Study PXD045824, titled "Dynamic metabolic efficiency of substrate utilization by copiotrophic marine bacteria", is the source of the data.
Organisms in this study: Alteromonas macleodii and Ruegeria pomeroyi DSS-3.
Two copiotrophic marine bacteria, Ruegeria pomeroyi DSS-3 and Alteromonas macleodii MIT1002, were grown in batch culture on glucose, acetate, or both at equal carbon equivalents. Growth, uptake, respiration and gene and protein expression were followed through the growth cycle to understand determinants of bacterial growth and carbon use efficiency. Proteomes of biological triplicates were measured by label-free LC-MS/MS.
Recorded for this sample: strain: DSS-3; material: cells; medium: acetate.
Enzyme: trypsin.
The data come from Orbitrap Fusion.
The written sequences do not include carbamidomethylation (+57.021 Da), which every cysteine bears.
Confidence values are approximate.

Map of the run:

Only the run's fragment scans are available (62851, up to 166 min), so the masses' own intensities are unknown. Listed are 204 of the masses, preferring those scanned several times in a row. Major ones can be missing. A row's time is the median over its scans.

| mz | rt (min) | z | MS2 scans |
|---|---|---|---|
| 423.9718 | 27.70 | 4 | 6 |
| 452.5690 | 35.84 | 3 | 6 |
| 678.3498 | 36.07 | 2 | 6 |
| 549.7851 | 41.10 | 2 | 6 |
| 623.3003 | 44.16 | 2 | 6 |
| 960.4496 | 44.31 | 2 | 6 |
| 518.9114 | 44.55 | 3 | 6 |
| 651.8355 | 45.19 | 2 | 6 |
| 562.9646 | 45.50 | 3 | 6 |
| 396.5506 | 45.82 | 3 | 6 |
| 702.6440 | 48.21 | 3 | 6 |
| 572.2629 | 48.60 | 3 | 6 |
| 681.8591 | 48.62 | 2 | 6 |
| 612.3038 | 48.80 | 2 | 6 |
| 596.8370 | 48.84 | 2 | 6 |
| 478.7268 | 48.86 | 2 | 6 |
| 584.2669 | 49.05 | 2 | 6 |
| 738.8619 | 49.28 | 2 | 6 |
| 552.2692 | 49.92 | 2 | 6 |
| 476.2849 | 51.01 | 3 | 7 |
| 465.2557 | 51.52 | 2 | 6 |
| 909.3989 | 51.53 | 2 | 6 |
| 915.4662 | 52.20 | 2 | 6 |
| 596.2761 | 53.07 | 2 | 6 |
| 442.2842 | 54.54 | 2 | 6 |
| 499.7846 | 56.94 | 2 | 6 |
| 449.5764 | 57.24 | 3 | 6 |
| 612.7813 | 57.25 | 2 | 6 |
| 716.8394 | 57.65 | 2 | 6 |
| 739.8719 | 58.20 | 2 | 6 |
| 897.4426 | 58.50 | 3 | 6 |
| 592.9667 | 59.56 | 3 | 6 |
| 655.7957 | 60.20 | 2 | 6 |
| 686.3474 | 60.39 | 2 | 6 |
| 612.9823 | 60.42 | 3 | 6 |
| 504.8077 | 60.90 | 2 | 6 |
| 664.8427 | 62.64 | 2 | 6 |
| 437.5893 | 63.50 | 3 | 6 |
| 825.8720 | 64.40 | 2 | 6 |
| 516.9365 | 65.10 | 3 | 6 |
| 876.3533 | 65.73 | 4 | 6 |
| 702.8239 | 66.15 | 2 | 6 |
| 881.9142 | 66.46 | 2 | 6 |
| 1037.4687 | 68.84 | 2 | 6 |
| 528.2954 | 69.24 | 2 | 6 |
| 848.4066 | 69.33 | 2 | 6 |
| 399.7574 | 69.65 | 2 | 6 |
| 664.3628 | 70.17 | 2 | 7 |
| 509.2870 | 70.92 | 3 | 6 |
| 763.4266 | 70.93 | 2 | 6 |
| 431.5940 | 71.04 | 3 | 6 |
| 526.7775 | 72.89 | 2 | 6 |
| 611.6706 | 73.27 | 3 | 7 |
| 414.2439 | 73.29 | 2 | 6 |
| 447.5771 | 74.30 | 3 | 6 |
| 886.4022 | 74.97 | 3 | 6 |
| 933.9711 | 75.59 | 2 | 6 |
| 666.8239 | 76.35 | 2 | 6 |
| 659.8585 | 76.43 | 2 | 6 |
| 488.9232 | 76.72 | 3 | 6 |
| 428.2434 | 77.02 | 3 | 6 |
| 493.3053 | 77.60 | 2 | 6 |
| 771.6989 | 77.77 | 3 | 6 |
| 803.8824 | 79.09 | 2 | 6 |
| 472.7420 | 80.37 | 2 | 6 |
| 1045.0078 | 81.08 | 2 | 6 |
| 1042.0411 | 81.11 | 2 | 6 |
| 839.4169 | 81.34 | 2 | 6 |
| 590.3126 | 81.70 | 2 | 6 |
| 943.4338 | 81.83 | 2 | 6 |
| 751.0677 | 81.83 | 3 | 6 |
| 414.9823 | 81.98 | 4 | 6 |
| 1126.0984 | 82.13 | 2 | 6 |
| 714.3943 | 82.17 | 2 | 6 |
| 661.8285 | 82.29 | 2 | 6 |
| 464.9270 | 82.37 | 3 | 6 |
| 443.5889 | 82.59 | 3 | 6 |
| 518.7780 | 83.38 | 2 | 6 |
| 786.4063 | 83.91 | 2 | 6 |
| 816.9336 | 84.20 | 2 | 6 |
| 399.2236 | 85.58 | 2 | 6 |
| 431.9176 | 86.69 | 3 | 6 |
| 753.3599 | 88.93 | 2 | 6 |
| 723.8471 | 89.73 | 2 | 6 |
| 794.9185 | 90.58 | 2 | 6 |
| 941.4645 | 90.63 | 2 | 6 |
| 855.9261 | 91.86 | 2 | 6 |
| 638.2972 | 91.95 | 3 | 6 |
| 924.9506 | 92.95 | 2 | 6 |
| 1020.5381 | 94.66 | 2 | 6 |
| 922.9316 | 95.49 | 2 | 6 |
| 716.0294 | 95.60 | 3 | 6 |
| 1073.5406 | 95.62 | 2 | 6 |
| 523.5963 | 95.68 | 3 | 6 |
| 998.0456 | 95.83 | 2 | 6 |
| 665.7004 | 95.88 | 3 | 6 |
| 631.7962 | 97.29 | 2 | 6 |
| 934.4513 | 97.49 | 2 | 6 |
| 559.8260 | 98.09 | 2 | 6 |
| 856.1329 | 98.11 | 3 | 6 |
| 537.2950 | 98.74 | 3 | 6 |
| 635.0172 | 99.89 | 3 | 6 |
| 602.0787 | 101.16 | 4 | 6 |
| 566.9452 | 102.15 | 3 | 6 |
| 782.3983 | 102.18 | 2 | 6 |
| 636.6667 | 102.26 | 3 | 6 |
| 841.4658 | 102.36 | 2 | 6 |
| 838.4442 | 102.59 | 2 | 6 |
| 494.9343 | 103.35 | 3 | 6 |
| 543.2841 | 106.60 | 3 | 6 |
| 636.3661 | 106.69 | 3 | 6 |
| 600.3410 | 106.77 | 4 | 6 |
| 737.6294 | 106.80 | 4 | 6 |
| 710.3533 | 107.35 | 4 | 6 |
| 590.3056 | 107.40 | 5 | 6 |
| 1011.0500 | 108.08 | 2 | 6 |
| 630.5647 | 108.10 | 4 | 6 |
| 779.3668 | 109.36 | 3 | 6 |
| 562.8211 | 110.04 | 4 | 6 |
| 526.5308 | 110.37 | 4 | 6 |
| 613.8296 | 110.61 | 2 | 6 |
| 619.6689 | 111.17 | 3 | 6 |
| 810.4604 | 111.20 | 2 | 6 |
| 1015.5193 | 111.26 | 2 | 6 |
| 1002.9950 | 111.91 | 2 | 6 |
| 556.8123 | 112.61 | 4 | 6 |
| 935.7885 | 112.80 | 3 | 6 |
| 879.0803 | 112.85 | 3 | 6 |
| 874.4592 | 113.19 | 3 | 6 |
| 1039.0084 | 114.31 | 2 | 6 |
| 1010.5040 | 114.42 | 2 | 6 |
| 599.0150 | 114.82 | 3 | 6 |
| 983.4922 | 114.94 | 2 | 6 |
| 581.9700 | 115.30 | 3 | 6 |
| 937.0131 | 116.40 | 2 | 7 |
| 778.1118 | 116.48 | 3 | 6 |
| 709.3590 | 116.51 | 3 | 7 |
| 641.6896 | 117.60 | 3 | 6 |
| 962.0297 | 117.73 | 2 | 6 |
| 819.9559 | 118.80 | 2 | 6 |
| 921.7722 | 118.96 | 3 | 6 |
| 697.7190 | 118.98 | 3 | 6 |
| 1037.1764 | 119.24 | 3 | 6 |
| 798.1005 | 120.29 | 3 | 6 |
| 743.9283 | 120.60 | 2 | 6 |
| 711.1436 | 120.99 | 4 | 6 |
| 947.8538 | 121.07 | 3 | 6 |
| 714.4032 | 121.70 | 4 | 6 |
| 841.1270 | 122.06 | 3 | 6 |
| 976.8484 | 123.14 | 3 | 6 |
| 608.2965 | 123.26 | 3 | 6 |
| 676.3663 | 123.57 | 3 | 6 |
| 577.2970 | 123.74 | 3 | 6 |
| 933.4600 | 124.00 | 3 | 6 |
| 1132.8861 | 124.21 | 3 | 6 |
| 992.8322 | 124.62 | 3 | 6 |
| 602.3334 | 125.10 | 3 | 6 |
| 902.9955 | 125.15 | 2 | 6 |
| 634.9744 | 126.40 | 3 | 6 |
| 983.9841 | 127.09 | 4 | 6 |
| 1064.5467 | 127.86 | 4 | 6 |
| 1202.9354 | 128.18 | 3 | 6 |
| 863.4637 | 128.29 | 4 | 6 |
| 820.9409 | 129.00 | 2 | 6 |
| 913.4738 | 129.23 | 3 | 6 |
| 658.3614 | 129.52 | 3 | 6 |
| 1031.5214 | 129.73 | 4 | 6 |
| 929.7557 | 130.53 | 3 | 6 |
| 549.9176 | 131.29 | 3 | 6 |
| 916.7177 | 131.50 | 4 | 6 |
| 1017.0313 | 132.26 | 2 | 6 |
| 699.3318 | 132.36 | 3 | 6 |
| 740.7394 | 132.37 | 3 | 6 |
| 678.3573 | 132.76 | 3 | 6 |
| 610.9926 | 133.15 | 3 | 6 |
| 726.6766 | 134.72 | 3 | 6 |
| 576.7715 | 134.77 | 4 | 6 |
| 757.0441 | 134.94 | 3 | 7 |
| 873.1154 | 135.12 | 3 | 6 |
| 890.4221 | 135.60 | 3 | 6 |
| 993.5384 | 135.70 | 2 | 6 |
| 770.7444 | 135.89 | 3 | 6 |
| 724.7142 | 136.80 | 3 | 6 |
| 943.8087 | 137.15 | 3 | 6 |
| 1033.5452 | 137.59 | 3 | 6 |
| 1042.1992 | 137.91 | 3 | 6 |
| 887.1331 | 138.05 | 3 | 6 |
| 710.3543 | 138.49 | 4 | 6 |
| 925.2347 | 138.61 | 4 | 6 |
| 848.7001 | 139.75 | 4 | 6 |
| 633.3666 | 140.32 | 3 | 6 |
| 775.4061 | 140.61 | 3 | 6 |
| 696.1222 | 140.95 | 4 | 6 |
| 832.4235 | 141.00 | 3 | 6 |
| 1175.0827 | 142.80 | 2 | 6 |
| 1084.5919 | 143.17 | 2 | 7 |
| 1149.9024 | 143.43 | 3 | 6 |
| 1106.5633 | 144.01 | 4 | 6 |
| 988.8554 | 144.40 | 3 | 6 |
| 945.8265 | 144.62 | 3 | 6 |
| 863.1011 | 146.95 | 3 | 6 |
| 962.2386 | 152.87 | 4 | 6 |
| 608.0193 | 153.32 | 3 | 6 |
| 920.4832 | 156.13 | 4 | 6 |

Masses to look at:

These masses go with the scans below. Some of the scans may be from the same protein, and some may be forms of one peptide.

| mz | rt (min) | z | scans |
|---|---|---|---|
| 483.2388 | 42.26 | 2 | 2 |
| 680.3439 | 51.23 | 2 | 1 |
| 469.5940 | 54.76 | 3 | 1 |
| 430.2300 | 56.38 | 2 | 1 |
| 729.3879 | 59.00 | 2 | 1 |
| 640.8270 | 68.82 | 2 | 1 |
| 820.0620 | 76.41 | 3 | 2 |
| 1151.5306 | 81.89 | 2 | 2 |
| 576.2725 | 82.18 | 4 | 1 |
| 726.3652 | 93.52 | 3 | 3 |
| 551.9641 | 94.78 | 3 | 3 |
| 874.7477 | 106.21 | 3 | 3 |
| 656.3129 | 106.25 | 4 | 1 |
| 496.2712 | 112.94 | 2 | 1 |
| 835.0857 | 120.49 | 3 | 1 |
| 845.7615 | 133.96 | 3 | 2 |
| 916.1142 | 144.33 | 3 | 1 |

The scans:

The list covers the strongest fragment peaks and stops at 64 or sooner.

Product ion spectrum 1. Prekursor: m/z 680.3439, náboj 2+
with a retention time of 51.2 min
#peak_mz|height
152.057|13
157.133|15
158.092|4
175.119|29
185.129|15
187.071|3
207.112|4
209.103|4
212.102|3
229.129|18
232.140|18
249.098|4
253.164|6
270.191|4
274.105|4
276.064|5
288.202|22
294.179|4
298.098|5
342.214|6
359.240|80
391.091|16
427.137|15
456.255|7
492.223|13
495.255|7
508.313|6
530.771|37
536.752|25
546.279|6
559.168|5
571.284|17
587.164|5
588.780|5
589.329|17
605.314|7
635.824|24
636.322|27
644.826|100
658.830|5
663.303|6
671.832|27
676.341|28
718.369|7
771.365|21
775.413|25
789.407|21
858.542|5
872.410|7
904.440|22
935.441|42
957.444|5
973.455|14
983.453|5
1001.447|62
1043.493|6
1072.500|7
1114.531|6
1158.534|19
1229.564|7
What it could be: {"LADRDAETEIRA": 0.99}
Source protein: Anthraniloyl-CoA monooxygenase (SPOA0407, Q5LKH4)
Annotation: 359.240 is y3, 1001.447 is b9, 530.771 is y9²⁺, 636.322 is b11²⁺ 13C, 671.832 is precursor-NH3²⁺, 635.824 is b11²⁺, 904.440 is y8, 771.365 is b7, 789.407 is y7, 1158.534 is y10-NH3, 229.129 is y2-NH3, 571.284 is b5, 589.329 is y5, 157.133 is a2, 185.129 is b2, 973.455 is a9, 492.223 is b9-H2O²⁺, 1229.564 is y11-NH3, 872.410 is b8, 456.255 is b4, 718.369 is y6, 1114.531 is b10, 1043.493 is y9-NH3, 342.214 is y3-NH3, 983.453 is b9-H2O, 270.191 is internal IR, 187.071 is internal AD
Probably mixed in: CEHCVAIMEGR (2+, m/z 681.29): 175.119 is y1, 232.140 is y2, 427.137 is b3, 676.341 is y6, 775.413 is y7, 935.441 is y8, 1072.500 is y9

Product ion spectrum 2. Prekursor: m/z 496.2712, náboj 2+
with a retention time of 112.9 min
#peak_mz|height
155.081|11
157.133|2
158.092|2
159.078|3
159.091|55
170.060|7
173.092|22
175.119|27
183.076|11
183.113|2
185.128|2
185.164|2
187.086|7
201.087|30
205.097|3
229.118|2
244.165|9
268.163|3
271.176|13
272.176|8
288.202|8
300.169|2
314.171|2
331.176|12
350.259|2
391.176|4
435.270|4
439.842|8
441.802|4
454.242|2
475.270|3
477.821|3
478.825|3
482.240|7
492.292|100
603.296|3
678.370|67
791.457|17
What it could be: {"EALWGFIR": 0.99}
Source protein: Lysine--tRNA ligase (lysS, Q5LW87)
Annotation: 492.292 is y4, 678.370 is y5, 159.091 is imm. W, 201.087 is b2, 175.119 is y1, 173.092 is a2, 791.457 is y6, 271.176 is y2-NH3, 331.176 is y5-NH3²⁺, 183.076 is b2-H2O, 272.176 is internal LW-CO, 288.202 is y2, 482.240 is b4-H2O, 391.176 is internal WGF, 435.270 is y3, 475.270 is y4-NH3, 205.097 is internal GF, 158.092 is y1-NH3, 314.171 is b3, 185.128 is internal AL, 157.133 is internal AL-CO, 300.169 is internal LW

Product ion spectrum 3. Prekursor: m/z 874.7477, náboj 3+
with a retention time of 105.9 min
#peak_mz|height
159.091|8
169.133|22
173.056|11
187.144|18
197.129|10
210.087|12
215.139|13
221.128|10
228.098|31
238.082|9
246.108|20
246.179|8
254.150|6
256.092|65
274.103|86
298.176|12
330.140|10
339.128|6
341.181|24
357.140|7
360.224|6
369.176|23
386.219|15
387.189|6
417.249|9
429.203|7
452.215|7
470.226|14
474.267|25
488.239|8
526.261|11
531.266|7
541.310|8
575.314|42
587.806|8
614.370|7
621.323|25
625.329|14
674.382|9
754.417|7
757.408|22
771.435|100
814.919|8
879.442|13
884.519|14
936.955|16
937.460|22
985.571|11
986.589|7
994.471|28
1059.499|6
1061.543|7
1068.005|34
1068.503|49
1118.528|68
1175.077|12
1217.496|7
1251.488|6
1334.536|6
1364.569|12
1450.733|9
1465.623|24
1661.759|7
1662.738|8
What it could be: {"DGTITFDDEDGREWTLPVTGGNVK": 0.99}
Source protein: Lysine--tRNA ligase (lysS, Q5LW87)
Annotation: 771.435 is y8, 274.103 is b3, 1118.528 is y20²⁺, 256.092 is b3-H2O, 1068.503 is y19²⁺ 13C, 575.314 is y6, 1068.005 is y19²⁺, 994.471 is y18²⁺, 474.267 is y5, 369.176 is b4-H2O, 757.408 is y14²⁺, 937.460 is y17²⁺ 13C, 169.133 is internal PV-CO, 246.108 is a3, 187.144 is internal TI-CO, 936.955 is y17²⁺, 386.219 is y8²⁺, 884.519 is y9, 470.226 is b5-H2O, 879.442 is y16²⁺, 215.139 is internal TI, 298.176 is internal PVT, 1175.077 is y21²⁺, 173.056 is b2, 526.261 is internal PVTGGN, 985.571 is y10, 197.129 is internal PV, 330.140 is internal TGGN, 417.249 is y4, 674.382 is y7, 159.091 is imm. W, 814.919 is y15²⁺, 246.179 is y2, 488.239 is b5, 1059.499 is y19-NH3²⁺, 360.224 is y3, 387.189 is b4

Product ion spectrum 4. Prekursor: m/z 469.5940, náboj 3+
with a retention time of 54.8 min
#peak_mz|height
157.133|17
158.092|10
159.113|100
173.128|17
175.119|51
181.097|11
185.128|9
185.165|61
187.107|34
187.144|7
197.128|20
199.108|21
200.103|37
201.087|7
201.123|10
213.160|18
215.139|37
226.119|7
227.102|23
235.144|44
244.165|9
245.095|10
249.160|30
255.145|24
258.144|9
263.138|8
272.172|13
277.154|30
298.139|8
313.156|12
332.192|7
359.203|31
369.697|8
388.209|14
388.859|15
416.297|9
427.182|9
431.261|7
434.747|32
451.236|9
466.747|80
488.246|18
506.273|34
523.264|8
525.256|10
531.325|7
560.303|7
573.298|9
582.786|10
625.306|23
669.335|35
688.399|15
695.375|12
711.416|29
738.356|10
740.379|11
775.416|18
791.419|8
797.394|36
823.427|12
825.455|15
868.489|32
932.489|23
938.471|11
What it could be: {"VLYVPM(+15.99)KEVNAK": 0.99}
Source protein: Lysine--tRNA ligase (lysS, Q5LW87)
Annotation: 466.747 is y8²⁺, 185.165 is a2, 868.489 is y8-CH4SO, 434.747 is y8-CH4SO²⁺, 932.489 is y8, 213.160 is b2, 688.399 is y6, 201.123 is y2-NH3, 560.303 is y5, 431.261 is y4, 332.192 is y3
Probably mixed in: SVAAGMNPM(+15.99)DLKR (3+, m/z 469.24): 175.119 is y1, 187.107 is b2, 258.144 is b3, 416.297 is y3, 531.325 is y4, 775.416 is y6

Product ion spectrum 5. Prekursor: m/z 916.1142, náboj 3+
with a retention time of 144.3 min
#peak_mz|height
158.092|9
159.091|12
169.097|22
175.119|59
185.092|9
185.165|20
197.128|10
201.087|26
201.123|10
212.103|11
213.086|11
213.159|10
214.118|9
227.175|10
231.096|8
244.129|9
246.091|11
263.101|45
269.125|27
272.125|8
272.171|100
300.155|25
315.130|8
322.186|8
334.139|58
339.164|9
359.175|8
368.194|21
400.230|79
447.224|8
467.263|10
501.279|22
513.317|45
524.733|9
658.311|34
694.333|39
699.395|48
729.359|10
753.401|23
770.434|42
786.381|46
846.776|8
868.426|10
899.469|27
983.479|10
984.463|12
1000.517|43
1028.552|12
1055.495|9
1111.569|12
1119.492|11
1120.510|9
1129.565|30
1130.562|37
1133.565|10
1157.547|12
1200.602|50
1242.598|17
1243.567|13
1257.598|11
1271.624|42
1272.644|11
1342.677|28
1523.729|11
What it could be: {"FDALSADEQAALTAAAAETEAWLQPR": 0.99}
Source protein: TRAP dicarboxylate transporter, DctP subunit, putative (SPOA0280, Q5LKU9)
Annotation: 272.171 is y2, 400.230 is y3, 175.119 is y1, 334.139 is b3, 1200.602 is y10, 699.395 is y5, 513.317 is y4, 263.101 is b2, 1000.517 is y8, 770.434 is y6, 1271.624 is y11, 1130.562 is y9 13C, 1129.565 is y9, 1342.677 is y12, 899.469 is y7, 201.087 is internal AE, 300.155 is internal DAL, 753.401 is y6-NH3, 1242.598 is y24²⁺, 1111.569 is y9-H2O, 159.091 is imm. W, 1119.492 is b11, 213.086 is internal ET-H2O, 201.123 is internal LS, 983.479 is y8-NH3, 244.129 is internal TAA, 214.118 is internal AAA, 158.092 is y1-NH3, 447.224 is b4, 272.125 is internal AAE, 231.096 is internal ET

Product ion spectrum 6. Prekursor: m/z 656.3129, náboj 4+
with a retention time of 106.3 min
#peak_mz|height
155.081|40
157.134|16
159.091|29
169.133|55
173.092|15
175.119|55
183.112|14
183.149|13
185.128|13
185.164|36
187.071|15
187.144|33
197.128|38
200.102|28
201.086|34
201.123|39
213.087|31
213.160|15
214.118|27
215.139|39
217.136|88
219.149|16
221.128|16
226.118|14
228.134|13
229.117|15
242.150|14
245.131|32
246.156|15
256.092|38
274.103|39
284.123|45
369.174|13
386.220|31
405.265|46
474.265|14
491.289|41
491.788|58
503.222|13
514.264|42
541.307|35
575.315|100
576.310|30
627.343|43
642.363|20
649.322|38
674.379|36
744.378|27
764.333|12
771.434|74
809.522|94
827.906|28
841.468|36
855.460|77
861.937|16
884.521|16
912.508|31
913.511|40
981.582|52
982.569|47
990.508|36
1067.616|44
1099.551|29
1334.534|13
Same neutral mass as scan 3, at another charge and at about the same time. Recurring here: scan 3's b3, y5, y6, y7, y8, y8²⁺ and y9.
What it could be: {"DGTITFDDEDGREWTLPVTGGNVK": 0.90}
Source protein: Lysine--tRNA ligase (lysS, Q5LW87)
Annotation: 575.315 is y6, 771.434 is y8, 274.103 is b3, 256.092 is b3-H2O, 674.379 is y7, 386.220 is y8²⁺, 159.091 is imm. W, 884.521 is y9, 474.265 is y5, 369.174 is b4-H2O

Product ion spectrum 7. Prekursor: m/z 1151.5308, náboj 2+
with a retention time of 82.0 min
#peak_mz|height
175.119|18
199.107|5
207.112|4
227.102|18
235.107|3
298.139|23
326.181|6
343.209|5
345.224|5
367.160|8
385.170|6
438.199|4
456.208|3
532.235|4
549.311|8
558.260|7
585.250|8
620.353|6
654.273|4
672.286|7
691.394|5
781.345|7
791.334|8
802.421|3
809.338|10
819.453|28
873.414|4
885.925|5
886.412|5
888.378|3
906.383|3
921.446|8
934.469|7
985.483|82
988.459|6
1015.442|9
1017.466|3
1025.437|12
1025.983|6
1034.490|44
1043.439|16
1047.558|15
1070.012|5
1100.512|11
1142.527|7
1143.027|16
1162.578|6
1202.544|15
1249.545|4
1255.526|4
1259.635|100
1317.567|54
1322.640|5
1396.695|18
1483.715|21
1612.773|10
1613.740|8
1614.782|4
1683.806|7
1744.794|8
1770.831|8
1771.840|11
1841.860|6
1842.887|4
What it could be: {"YAPEASAESHPDLDQAAGFAVR": 0.90}
Source protein: Lysine--tRNA ligase (lysS, Q5LW87)
Annotation: 1259.635 is y12, 1034.490 is y20²⁺, 819.453 is y8, 298.139 is internal APE, 1483.715 is y14, 227.102 is internal PE, 175.119 is y1, 1396.695 is y13, 1043.439 is b10, 1143.027 is precursor-NH3²⁺, 1047.558 is y10, 1025.437 is b10-H2O, 1771.840 is y17 13C, 1612.773 is y15, 1015.442 is a10, 1770.831 is y17, 549.311 is y5, 921.446 is y18²⁺, 585.250 is internal PEASAE, 934.469 is y9, 672.286 is b7-H2O, 1142.527 is precursor-H2O²⁺, 1683.806 is y16, 620.353 is y6, 1162.578 is y11, 1841.860 is y18, 385.170 is internal PEAS, 1025.983 is y20-NH3²⁺, 199.107 is internal PE-CO, 885.925 is y17²⁺, 691.394 is y7, 1070.012 is y21²⁺, 345.224 is y3, 532.235 is b5, 207.112 is a2, 1255.526 is b12, 235.107 is b2, 906.383 is b9, 802.421 is y8-NH3, 888.378 is b9-H2O, 456.208 is internal PEASA
Probably mixed in: ASGDARPGFVEDDPSTWGNPAR (2+, m/z 1151.53): 343.209 is y3, 558.260 is b6, 985.483 is y9, 1100.512 is y10, 1202.544 is b12, 1317.567 is b13, 1744.794 is y16

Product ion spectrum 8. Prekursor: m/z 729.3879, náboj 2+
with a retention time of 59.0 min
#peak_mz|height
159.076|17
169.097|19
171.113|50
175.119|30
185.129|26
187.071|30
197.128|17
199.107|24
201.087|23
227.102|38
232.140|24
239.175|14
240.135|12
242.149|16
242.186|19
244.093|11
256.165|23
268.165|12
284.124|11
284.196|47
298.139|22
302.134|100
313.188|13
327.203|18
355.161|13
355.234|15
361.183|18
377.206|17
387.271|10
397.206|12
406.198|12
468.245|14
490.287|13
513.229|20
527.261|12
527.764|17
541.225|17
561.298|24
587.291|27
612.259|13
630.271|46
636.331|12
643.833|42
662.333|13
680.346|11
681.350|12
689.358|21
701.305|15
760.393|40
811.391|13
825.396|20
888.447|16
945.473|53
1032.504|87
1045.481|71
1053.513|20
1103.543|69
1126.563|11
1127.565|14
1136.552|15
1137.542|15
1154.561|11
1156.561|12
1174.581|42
What it could be: {"VALAASGQAQSIEGR": 0.99}
Source protein: Transcriptional regulator, LysR family (SPO3490, Q5LMS2)
Annotation: 1032.504 is y10, 1103.543 is y11, 945.473 is y9, 171.113 is b2, 284.196 is b3, 1174.581 is y12, 760.393 is y7, 175.119 is y1, 232.140 is y2, 561.298 is y5, 256.165 is internal ALA, 689.358 is y6, 361.183 is y3, 327.203 is internal ALAA, 888.447 is y8, 355.234 is b4, 1156.561 is y12-H2O, 681.350 is b8-NH3

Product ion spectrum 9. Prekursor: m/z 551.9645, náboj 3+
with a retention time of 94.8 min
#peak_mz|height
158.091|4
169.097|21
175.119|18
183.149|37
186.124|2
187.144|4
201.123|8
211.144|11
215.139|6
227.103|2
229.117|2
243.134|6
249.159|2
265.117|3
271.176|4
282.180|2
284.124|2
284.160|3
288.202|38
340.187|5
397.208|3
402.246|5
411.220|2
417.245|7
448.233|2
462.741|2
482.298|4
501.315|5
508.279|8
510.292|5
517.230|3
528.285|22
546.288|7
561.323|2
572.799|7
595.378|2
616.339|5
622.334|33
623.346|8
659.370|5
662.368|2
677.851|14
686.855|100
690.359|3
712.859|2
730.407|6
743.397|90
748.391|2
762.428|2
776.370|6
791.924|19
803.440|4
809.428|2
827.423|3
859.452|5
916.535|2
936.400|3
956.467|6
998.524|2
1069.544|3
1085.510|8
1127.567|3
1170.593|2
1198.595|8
What it could be: {"APIEVEREALEELR": 0.99}
Source protein: Lysine--tRNA ligase (lysS, Q5LW87)
Annotation: 686.855 is y11²⁺, 743.397 is y12²⁺, 288.202 is y2, 183.149 is internal PI-CO, 622.334 is y10²⁺, 528.285 is y13³⁺, 169.097 is b2, 791.924 is y13²⁺, 175.119 is y1, 677.851 is y11-H2O²⁺, 211.144 is internal PI, 201.123 is internal EV-CO, 508.279 is y8²⁺, 417.245 is y3, 546.288 is y4, 572.799 is y9²⁺, 243.134 is internal IE, 215.139 is internal IE-CO, 730.407 is y6, 659.370 is y5, 340.187 is internal PIE, 510.292 is b5, 859.452 is y7, 482.298 is a5, 271.176 is y2-NH3, 158.091 is y1-NH3, 1127.567 is y9-NH3, 282.180 is b3, 229.117 is internal EV, 462.741 is b8²⁺, 998.524 is y8-NH3, 411.220 is b4

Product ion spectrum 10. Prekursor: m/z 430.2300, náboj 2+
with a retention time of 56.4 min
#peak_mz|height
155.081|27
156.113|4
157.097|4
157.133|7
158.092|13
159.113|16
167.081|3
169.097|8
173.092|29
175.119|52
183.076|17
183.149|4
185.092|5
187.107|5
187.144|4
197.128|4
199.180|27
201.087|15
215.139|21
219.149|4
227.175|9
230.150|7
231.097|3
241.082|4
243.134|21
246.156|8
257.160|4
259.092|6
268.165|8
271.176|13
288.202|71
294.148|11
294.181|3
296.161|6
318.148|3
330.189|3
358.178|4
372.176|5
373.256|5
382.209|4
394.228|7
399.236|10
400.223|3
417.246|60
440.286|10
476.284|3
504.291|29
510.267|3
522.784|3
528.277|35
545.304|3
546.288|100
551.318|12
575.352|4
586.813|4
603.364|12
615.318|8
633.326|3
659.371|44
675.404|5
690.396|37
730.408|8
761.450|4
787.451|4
Against scan 9, this peptide measures about 794.43 Da lighter. The peaks in common include scan 9's y1, y2, y3, y4, y5 and y6.
What it could be: {"EALEELR": 0.99}
Source protein: Lysine--tRNA ligase (lysS, Q5LW87)
Annotation: 546.288 is y4, 288.202 is y2, 417.246 is y3, 175.119 is y1, 659.371 is y5, 528.277 is y4-H2O, 173.092 is a2, 215.139 is internal LE-CO, 243.134 is internal LE, 183.076 is b2-H2O, 201.087 is b2, 158.092 is y1-NH3, 271.176 is y2-NH3, 399.236 is y3-H2O, 730.408 is y6, 259.092 is internal EE, 296.161 is b3-H2O, 372.176 is internal LEE, 241.082 is internal EE-H2O, 330.189 is y5²⁺, 231.097 is internal EE-CO, 400.223 is y3-NH3
Probably mixed in: APSVMVVR (2+, m/z 429.75): 169.097 is b2, 373.256 is y3, 603.364 is y5, 690.396 is y6, 787.451 is y7

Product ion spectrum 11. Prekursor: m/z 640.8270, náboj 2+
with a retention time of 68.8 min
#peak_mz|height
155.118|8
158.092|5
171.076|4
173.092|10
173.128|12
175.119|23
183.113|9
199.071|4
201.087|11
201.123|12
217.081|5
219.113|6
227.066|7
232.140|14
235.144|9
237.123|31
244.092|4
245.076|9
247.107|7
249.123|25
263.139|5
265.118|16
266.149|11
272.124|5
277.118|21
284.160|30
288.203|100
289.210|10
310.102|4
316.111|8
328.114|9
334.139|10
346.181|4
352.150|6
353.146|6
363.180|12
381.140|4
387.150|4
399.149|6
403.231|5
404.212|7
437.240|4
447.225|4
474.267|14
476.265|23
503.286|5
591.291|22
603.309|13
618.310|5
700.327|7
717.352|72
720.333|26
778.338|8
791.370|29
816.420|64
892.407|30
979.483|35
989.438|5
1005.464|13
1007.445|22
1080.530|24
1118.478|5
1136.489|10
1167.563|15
What it could be: {"LSTYVNEADIR": 0.99}
Source protein: TRAP dicarboxylate transporter, DctP subunit, putative (SPOA0280, Q5LKU9)
Annotation: 288.203 is y2, 717.352 is y6, 816.420 is y7, 979.483 is y8, 237.123 is internal TY-CO, 284.160 is b3-H2O, 1080.530 is y9, 175.119 is y1, 265.118 is internal TY, 1167.563 is y10, 474.267 is y4, 603.309 is y5, 173.128 is a2, 201.123 is b2, 201.087 is internal EA, 334.139 is internal STY-H2O, 173.092 is internal EA-CO, 235.144 is internal YV-CO, 183.113 is b2-H2O, 316.111 is internal EAD, 700.327 is y6-NH3, 247.107 is internal TY-H2O, 352.150 is internal STY, 403.231 is y3, 263.139 is internal YV, 158.092 is y1-NH3, 244.092 is internal NE, 447.225 is b4-H2O
Probably mixed in: AAEDTAEDLMGR (2+, m/z 639.78): 232.140 is y2, 272.124 is b3, 363.180 is y3, 387.150 is b4, 476.265 is y4, 591.291 is y5, 720.333 is y6, 791.370 is y7, 1007.445 is y9, 1136.489 is y10

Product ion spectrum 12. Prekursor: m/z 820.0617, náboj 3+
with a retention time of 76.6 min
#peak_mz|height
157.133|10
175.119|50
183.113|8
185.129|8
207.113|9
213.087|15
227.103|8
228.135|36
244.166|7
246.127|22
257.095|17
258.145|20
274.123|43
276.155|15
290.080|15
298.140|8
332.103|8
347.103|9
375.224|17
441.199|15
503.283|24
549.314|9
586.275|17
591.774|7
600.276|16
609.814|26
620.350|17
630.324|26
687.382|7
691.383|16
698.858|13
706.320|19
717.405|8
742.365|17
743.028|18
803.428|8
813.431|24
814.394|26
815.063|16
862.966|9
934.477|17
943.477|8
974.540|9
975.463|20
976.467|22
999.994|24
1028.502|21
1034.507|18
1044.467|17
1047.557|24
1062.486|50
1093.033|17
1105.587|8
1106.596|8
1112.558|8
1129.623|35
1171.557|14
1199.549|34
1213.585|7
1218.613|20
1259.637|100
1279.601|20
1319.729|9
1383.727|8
Compared with scan 7, this peptide measures about 156.12 Da heavier. The peaks in common include that scan's y1, y5, y6, y7, y9, y10, y12 and y20²⁺. Moved by the same mass: that scan's b9 to 1062.486 (b10 here), b10 to 1199.549 (b11 here).
What it could be: {"RYAPEASAESHPDLDQAAGFAVR": 0.90}
Source protein: Lysine--tRNA ligase (lysS, Q5LW87)
Annotation: 1259.637 is y12, 175.119 is y1, 1062.486 is b10, 1199.549 is b11, 814.394 is precursor-NH3³⁺, 630.324 is y12²⁺, 1047.557 is y10, 976.467 is b9 13C, 975.463 is b9, 706.320 is b13²⁺, 1034.507 is y20²⁺, 742.365 is y14²⁺, 1044.467 is b10-H2O, 934.477 is y9, 620.350 is y6, 600.276 is b11²⁺, 691.383 is y7, 213.087 is internal PD, 441.199 is internal PDLD, 1171.557 is a11, 698.858 is y13²⁺, 549.314 is y5, 227.103 is internal PE, 298.140 is internal APE, 591.774 is b11-NH3²⁺

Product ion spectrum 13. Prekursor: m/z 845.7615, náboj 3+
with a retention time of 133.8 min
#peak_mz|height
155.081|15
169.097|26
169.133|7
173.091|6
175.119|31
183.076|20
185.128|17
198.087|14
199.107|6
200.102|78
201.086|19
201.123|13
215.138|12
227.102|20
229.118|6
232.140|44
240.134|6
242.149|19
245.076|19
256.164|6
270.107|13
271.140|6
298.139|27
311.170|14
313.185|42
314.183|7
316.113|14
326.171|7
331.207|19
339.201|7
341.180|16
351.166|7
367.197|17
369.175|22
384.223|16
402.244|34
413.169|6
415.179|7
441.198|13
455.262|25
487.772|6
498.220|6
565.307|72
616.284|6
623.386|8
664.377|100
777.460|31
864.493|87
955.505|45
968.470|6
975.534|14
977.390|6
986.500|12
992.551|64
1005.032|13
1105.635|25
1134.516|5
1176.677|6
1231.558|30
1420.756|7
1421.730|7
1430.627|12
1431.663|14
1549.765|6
What it could be: {"AQLAAYDGPVEDEALQSIVYAVGR": 0.99}
Source protein: Lysine--tRNA ligase (lysS, Q5LW87)
Annotation: 664.377 is y6, 864.493 is y8, 200.102 is b2, 565.307 is y5, 992.551 is y9, 232.140 is y2, 313.185 is b3, 402.244 is y4, 175.119 is y1, 777.460 is y7, 455.262 is b5, 1105.635 is y10, 369.175 is internal DGPV, 183.076 is b2-NH3, 242.149 is internal QL, 331.207 is y3, 201.086 is internal EA, 245.076 is internal ED, 367.197 is b4-NH3, 185.128 is internal LA, 384.223 is b4, 155.081 is internal GP, 975.534 is y9-NH3, 316.113 is internal DEA, 441.198 is internal PVED, 270.107 is internal DGP, 201.123 is internal SI, 986.500 is b10, 1430.627 is b14, 314.183 is y3-NH3, 1420.756 is y13, 326.171 is internal PVE, 487.772 is y9-H2O²⁺, 968.470 is b10-H2O, 256.164 is internal LAA, 1549.765 is y14, 1176.677 is y11, 173.091 is internal EA-CO, 229.118 is internal VE

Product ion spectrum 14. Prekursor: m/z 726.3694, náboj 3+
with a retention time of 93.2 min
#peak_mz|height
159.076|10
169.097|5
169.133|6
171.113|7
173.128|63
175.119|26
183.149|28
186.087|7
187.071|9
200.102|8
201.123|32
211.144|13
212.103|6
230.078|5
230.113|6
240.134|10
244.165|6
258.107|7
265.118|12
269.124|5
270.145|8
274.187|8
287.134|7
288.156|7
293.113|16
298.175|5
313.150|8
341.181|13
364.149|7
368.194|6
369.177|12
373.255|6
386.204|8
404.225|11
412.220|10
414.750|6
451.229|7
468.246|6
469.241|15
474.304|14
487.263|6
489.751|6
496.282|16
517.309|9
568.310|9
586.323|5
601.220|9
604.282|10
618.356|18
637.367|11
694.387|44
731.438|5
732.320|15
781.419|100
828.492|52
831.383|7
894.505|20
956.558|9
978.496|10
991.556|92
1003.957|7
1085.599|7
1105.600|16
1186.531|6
What it could be: {"TVSAAGVADDGGANPLSGYTVVR": 0.90}
Source protein: Uncharacterized protein (SPO3350, Q5LN62)
Annotation: 781.419 is y7, 991.556 is y9, 173.128 is a2, 694.387 is y6, 201.123 is b2, 183.149 is internal PL-CO, 175.119 is y1, 894.505 is y8, 1105.600 is y10, 496.282 is y9²⁺, 469.241 is b6-H2O, 474.304 is y4, 211.144 is internal PL, 341.181 is b4-H2O, 265.118 is internal YT, 637.367 is y5, 159.076 is internal SA, 412.220 is b5-H2O, 187.071 is internal AD, 568.310 is b7-H2O, 274.187 is y2, 200.102 is internal AAG, 270.145 is b3-H2O, 288.156 is b3, 171.113 is internal VA, 287.134 is internal SAAG, 186.087 is internal AN, 230.113 is internal SAA, 1186.531 is b14, 373.255 is y3, 212.103 is internal NP, 298.175 is internal PLS, 586.323 is b7, 230.078 is internal DGG

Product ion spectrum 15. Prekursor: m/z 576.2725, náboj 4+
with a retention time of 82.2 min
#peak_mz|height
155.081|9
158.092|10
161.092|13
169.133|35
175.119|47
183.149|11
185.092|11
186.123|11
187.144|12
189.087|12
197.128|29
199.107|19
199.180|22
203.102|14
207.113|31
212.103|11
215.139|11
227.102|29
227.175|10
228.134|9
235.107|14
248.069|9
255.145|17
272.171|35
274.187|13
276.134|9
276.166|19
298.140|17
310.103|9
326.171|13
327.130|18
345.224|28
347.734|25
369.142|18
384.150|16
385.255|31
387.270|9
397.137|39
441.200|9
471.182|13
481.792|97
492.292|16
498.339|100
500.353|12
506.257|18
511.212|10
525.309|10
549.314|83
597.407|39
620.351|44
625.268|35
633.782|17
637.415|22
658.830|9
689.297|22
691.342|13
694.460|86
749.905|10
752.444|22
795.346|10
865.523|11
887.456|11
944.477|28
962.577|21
Same neutral mass as scan 7, in a different charge state and at about the same time. Shared peaks include scan 7's b2, y1, y3, y5 and y6.
What it could be: {"YAPEASAESHPDLDQAAGFAVR": 0.90}
Source protein: Lysine--tRNA ligase (lysS, Q5LW87)
Annotation: 549.314 is y5, 175.119 is y1, 620.351 is y6, 207.113 is a2, 345.224 is y3, 492.292 is y4, 235.107 is b2, 274.187 is y2, 158.092 is y1-NH3
Probably mixed in: TTSCLSGPNDPVIIPR (3+, m/z 576.30): 203.102 is b2, 272.171 is y2, 385.255 is y3, 498.339 is y4, 597.407 is y5, 694.460 is y6

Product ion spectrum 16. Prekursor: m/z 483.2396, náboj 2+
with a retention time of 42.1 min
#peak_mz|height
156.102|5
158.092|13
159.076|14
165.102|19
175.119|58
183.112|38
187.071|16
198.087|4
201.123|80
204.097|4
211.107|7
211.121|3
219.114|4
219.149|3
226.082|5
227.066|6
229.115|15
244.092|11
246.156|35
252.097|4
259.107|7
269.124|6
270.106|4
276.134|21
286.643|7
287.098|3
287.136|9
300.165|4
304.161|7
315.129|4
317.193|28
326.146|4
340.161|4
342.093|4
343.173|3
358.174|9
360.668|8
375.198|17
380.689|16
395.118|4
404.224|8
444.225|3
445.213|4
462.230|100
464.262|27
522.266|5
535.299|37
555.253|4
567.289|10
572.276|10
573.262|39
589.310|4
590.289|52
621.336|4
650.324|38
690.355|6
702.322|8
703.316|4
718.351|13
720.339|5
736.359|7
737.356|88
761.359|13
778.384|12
What it could be: {"EVFQSAER": 0.99}
Source protein: TRAP dicarboxylate transporter, DctP subunit, putative (SPOA0280, Q5LKU9)
Annotation: 462.230 is y4, 737.356 is y6, 201.123 is a2, 175.119 is y1, 590.289 is y5, 573.262 is b5-H2O, 276.134 is internal FQ, 375.198 is y3, 229.115 is b2, 159.076 is internal SA, 158.092 is y1-NH3, 572.276 is y5-H2O, 358.174 is b3-H2O, 287.136 is y2-NH3, 360.668 is y6-NH3²⁺, 304.161 is y2, 211.107 is b2-H2O, 286.643 is y5-H2O²⁺, 444.225 is y4-H2O

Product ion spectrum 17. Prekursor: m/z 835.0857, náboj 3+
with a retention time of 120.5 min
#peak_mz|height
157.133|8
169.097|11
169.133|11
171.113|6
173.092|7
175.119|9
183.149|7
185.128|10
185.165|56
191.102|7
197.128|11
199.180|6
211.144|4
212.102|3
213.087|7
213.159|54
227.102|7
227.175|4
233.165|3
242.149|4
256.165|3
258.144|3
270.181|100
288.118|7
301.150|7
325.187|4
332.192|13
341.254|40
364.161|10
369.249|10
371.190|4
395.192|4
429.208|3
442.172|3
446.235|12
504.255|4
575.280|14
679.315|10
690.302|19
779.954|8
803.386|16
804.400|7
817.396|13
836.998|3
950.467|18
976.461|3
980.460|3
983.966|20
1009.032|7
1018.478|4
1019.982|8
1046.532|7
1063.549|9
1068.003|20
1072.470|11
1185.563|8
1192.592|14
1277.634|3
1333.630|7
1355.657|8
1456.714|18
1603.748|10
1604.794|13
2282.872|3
What it could be: {"VLGVPAPEHFTYELFLDENGQK": 0.99}
Source protein: Lysine--tRNA ligase (lysS, Q5LW87)
Annotation: 270.181 is b3, 185.165 is a2, 213.159 is b2, 341.254 is a4, 1068.003 is y18²⁺, 983.966 is y16²⁺, 690.302 is y6, 1456.714 is y12, 950.467 is y8, 803.386 is y7, 1192.592 is y10, 575.280 is y5, 332.192 is y3, 446.235 is y4, 169.133 is internal VP-CO, 169.097 is internal PA, 197.128 is internal VP, 369.249 is b4, 364.161 is internal PEH, 1603.748 is y13, 679.315 is internal PAPEHF, 1063.549 is y9, 1355.657 is y11, 227.102 is internal PE, 1046.532 is y9-NH3, 171.113 is internal LG, 325.187 is internal GVPA, 395.192 is internal PAPE, 258.144 is y2-NH3, 429.208 is y4-NH3

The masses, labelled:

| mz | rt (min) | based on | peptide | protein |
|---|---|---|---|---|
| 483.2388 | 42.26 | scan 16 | EVFQSAER | TRAP dicarboxylate transporter, DctP subunit, putative (Q5LKU9) |
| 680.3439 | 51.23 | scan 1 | LADRDAETEIRA | Anthraniloyl-CoA monooxygenase (Q5LKH4) |
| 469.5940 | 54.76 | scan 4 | VLYVPM(+15.99)KEVNAK | lysS |
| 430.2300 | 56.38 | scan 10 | EALEELR | lysS |
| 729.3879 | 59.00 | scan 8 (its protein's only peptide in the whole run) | VALAASGQAQSIEGR | Transcriptional regulator, LysR family (Q5LMS2) (rests on one peptide) |
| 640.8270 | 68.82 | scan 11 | LSTYVNEADIR | TRAP dicarboxylate transporter, DctP subunit, putative (Q5LKU9) |
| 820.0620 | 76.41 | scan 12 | RYAPEASAESHPDLDQAAGFAVR | lysS |
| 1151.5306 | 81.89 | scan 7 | YAPEASAESHPDLDQAAGFAVR | lysS |
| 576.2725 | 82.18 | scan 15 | YAPEASAESHPDLDQAAGFAVR | lysS |
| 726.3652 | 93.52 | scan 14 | TVSAAGVADDGGANPLSGYTVVR | Uncharacterized protein (Q5LN62) |
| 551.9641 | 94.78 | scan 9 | APIEVEREALEELR | lysS |
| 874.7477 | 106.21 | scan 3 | DGTITFDDEDGREWTLPVTGGNVK | lysS |
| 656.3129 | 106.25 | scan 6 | DGTITFDDEDGREWTLPVTGGNVK | lysS |
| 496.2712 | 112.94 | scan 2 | EALWGFIR | lysS |
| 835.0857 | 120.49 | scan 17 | VLGVPAPEHFTYELFLDENGQK | lysS |
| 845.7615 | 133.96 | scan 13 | AQLAAYDGPVEDEALQSIVYAVGR | lysS |
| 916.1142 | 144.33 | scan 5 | FDALSADEQAALTAAAAETEAWLQPR | TRAP dicarboxylate transporter, DctP subunit, putative (Q5LKU9) |

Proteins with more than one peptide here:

- Scans 2, 3, 4, 6, 7, 9, 10, 12, 13, 15 and 17: 9 peptides of Lysine--tRNA ligase (lysS, Q5LW87). These scans cover residues 220-255, 293-314, 416-446 and 460-497 of its 548 residues.
- Scans 5, 11 and 16: 3 peptides of TRAP dicarboxylate transporter, DctP subunit, putative (SPOA0280, Q5LKU9). These scans cover residues 32-42, 191-198 and 242-267 of its 331 residues.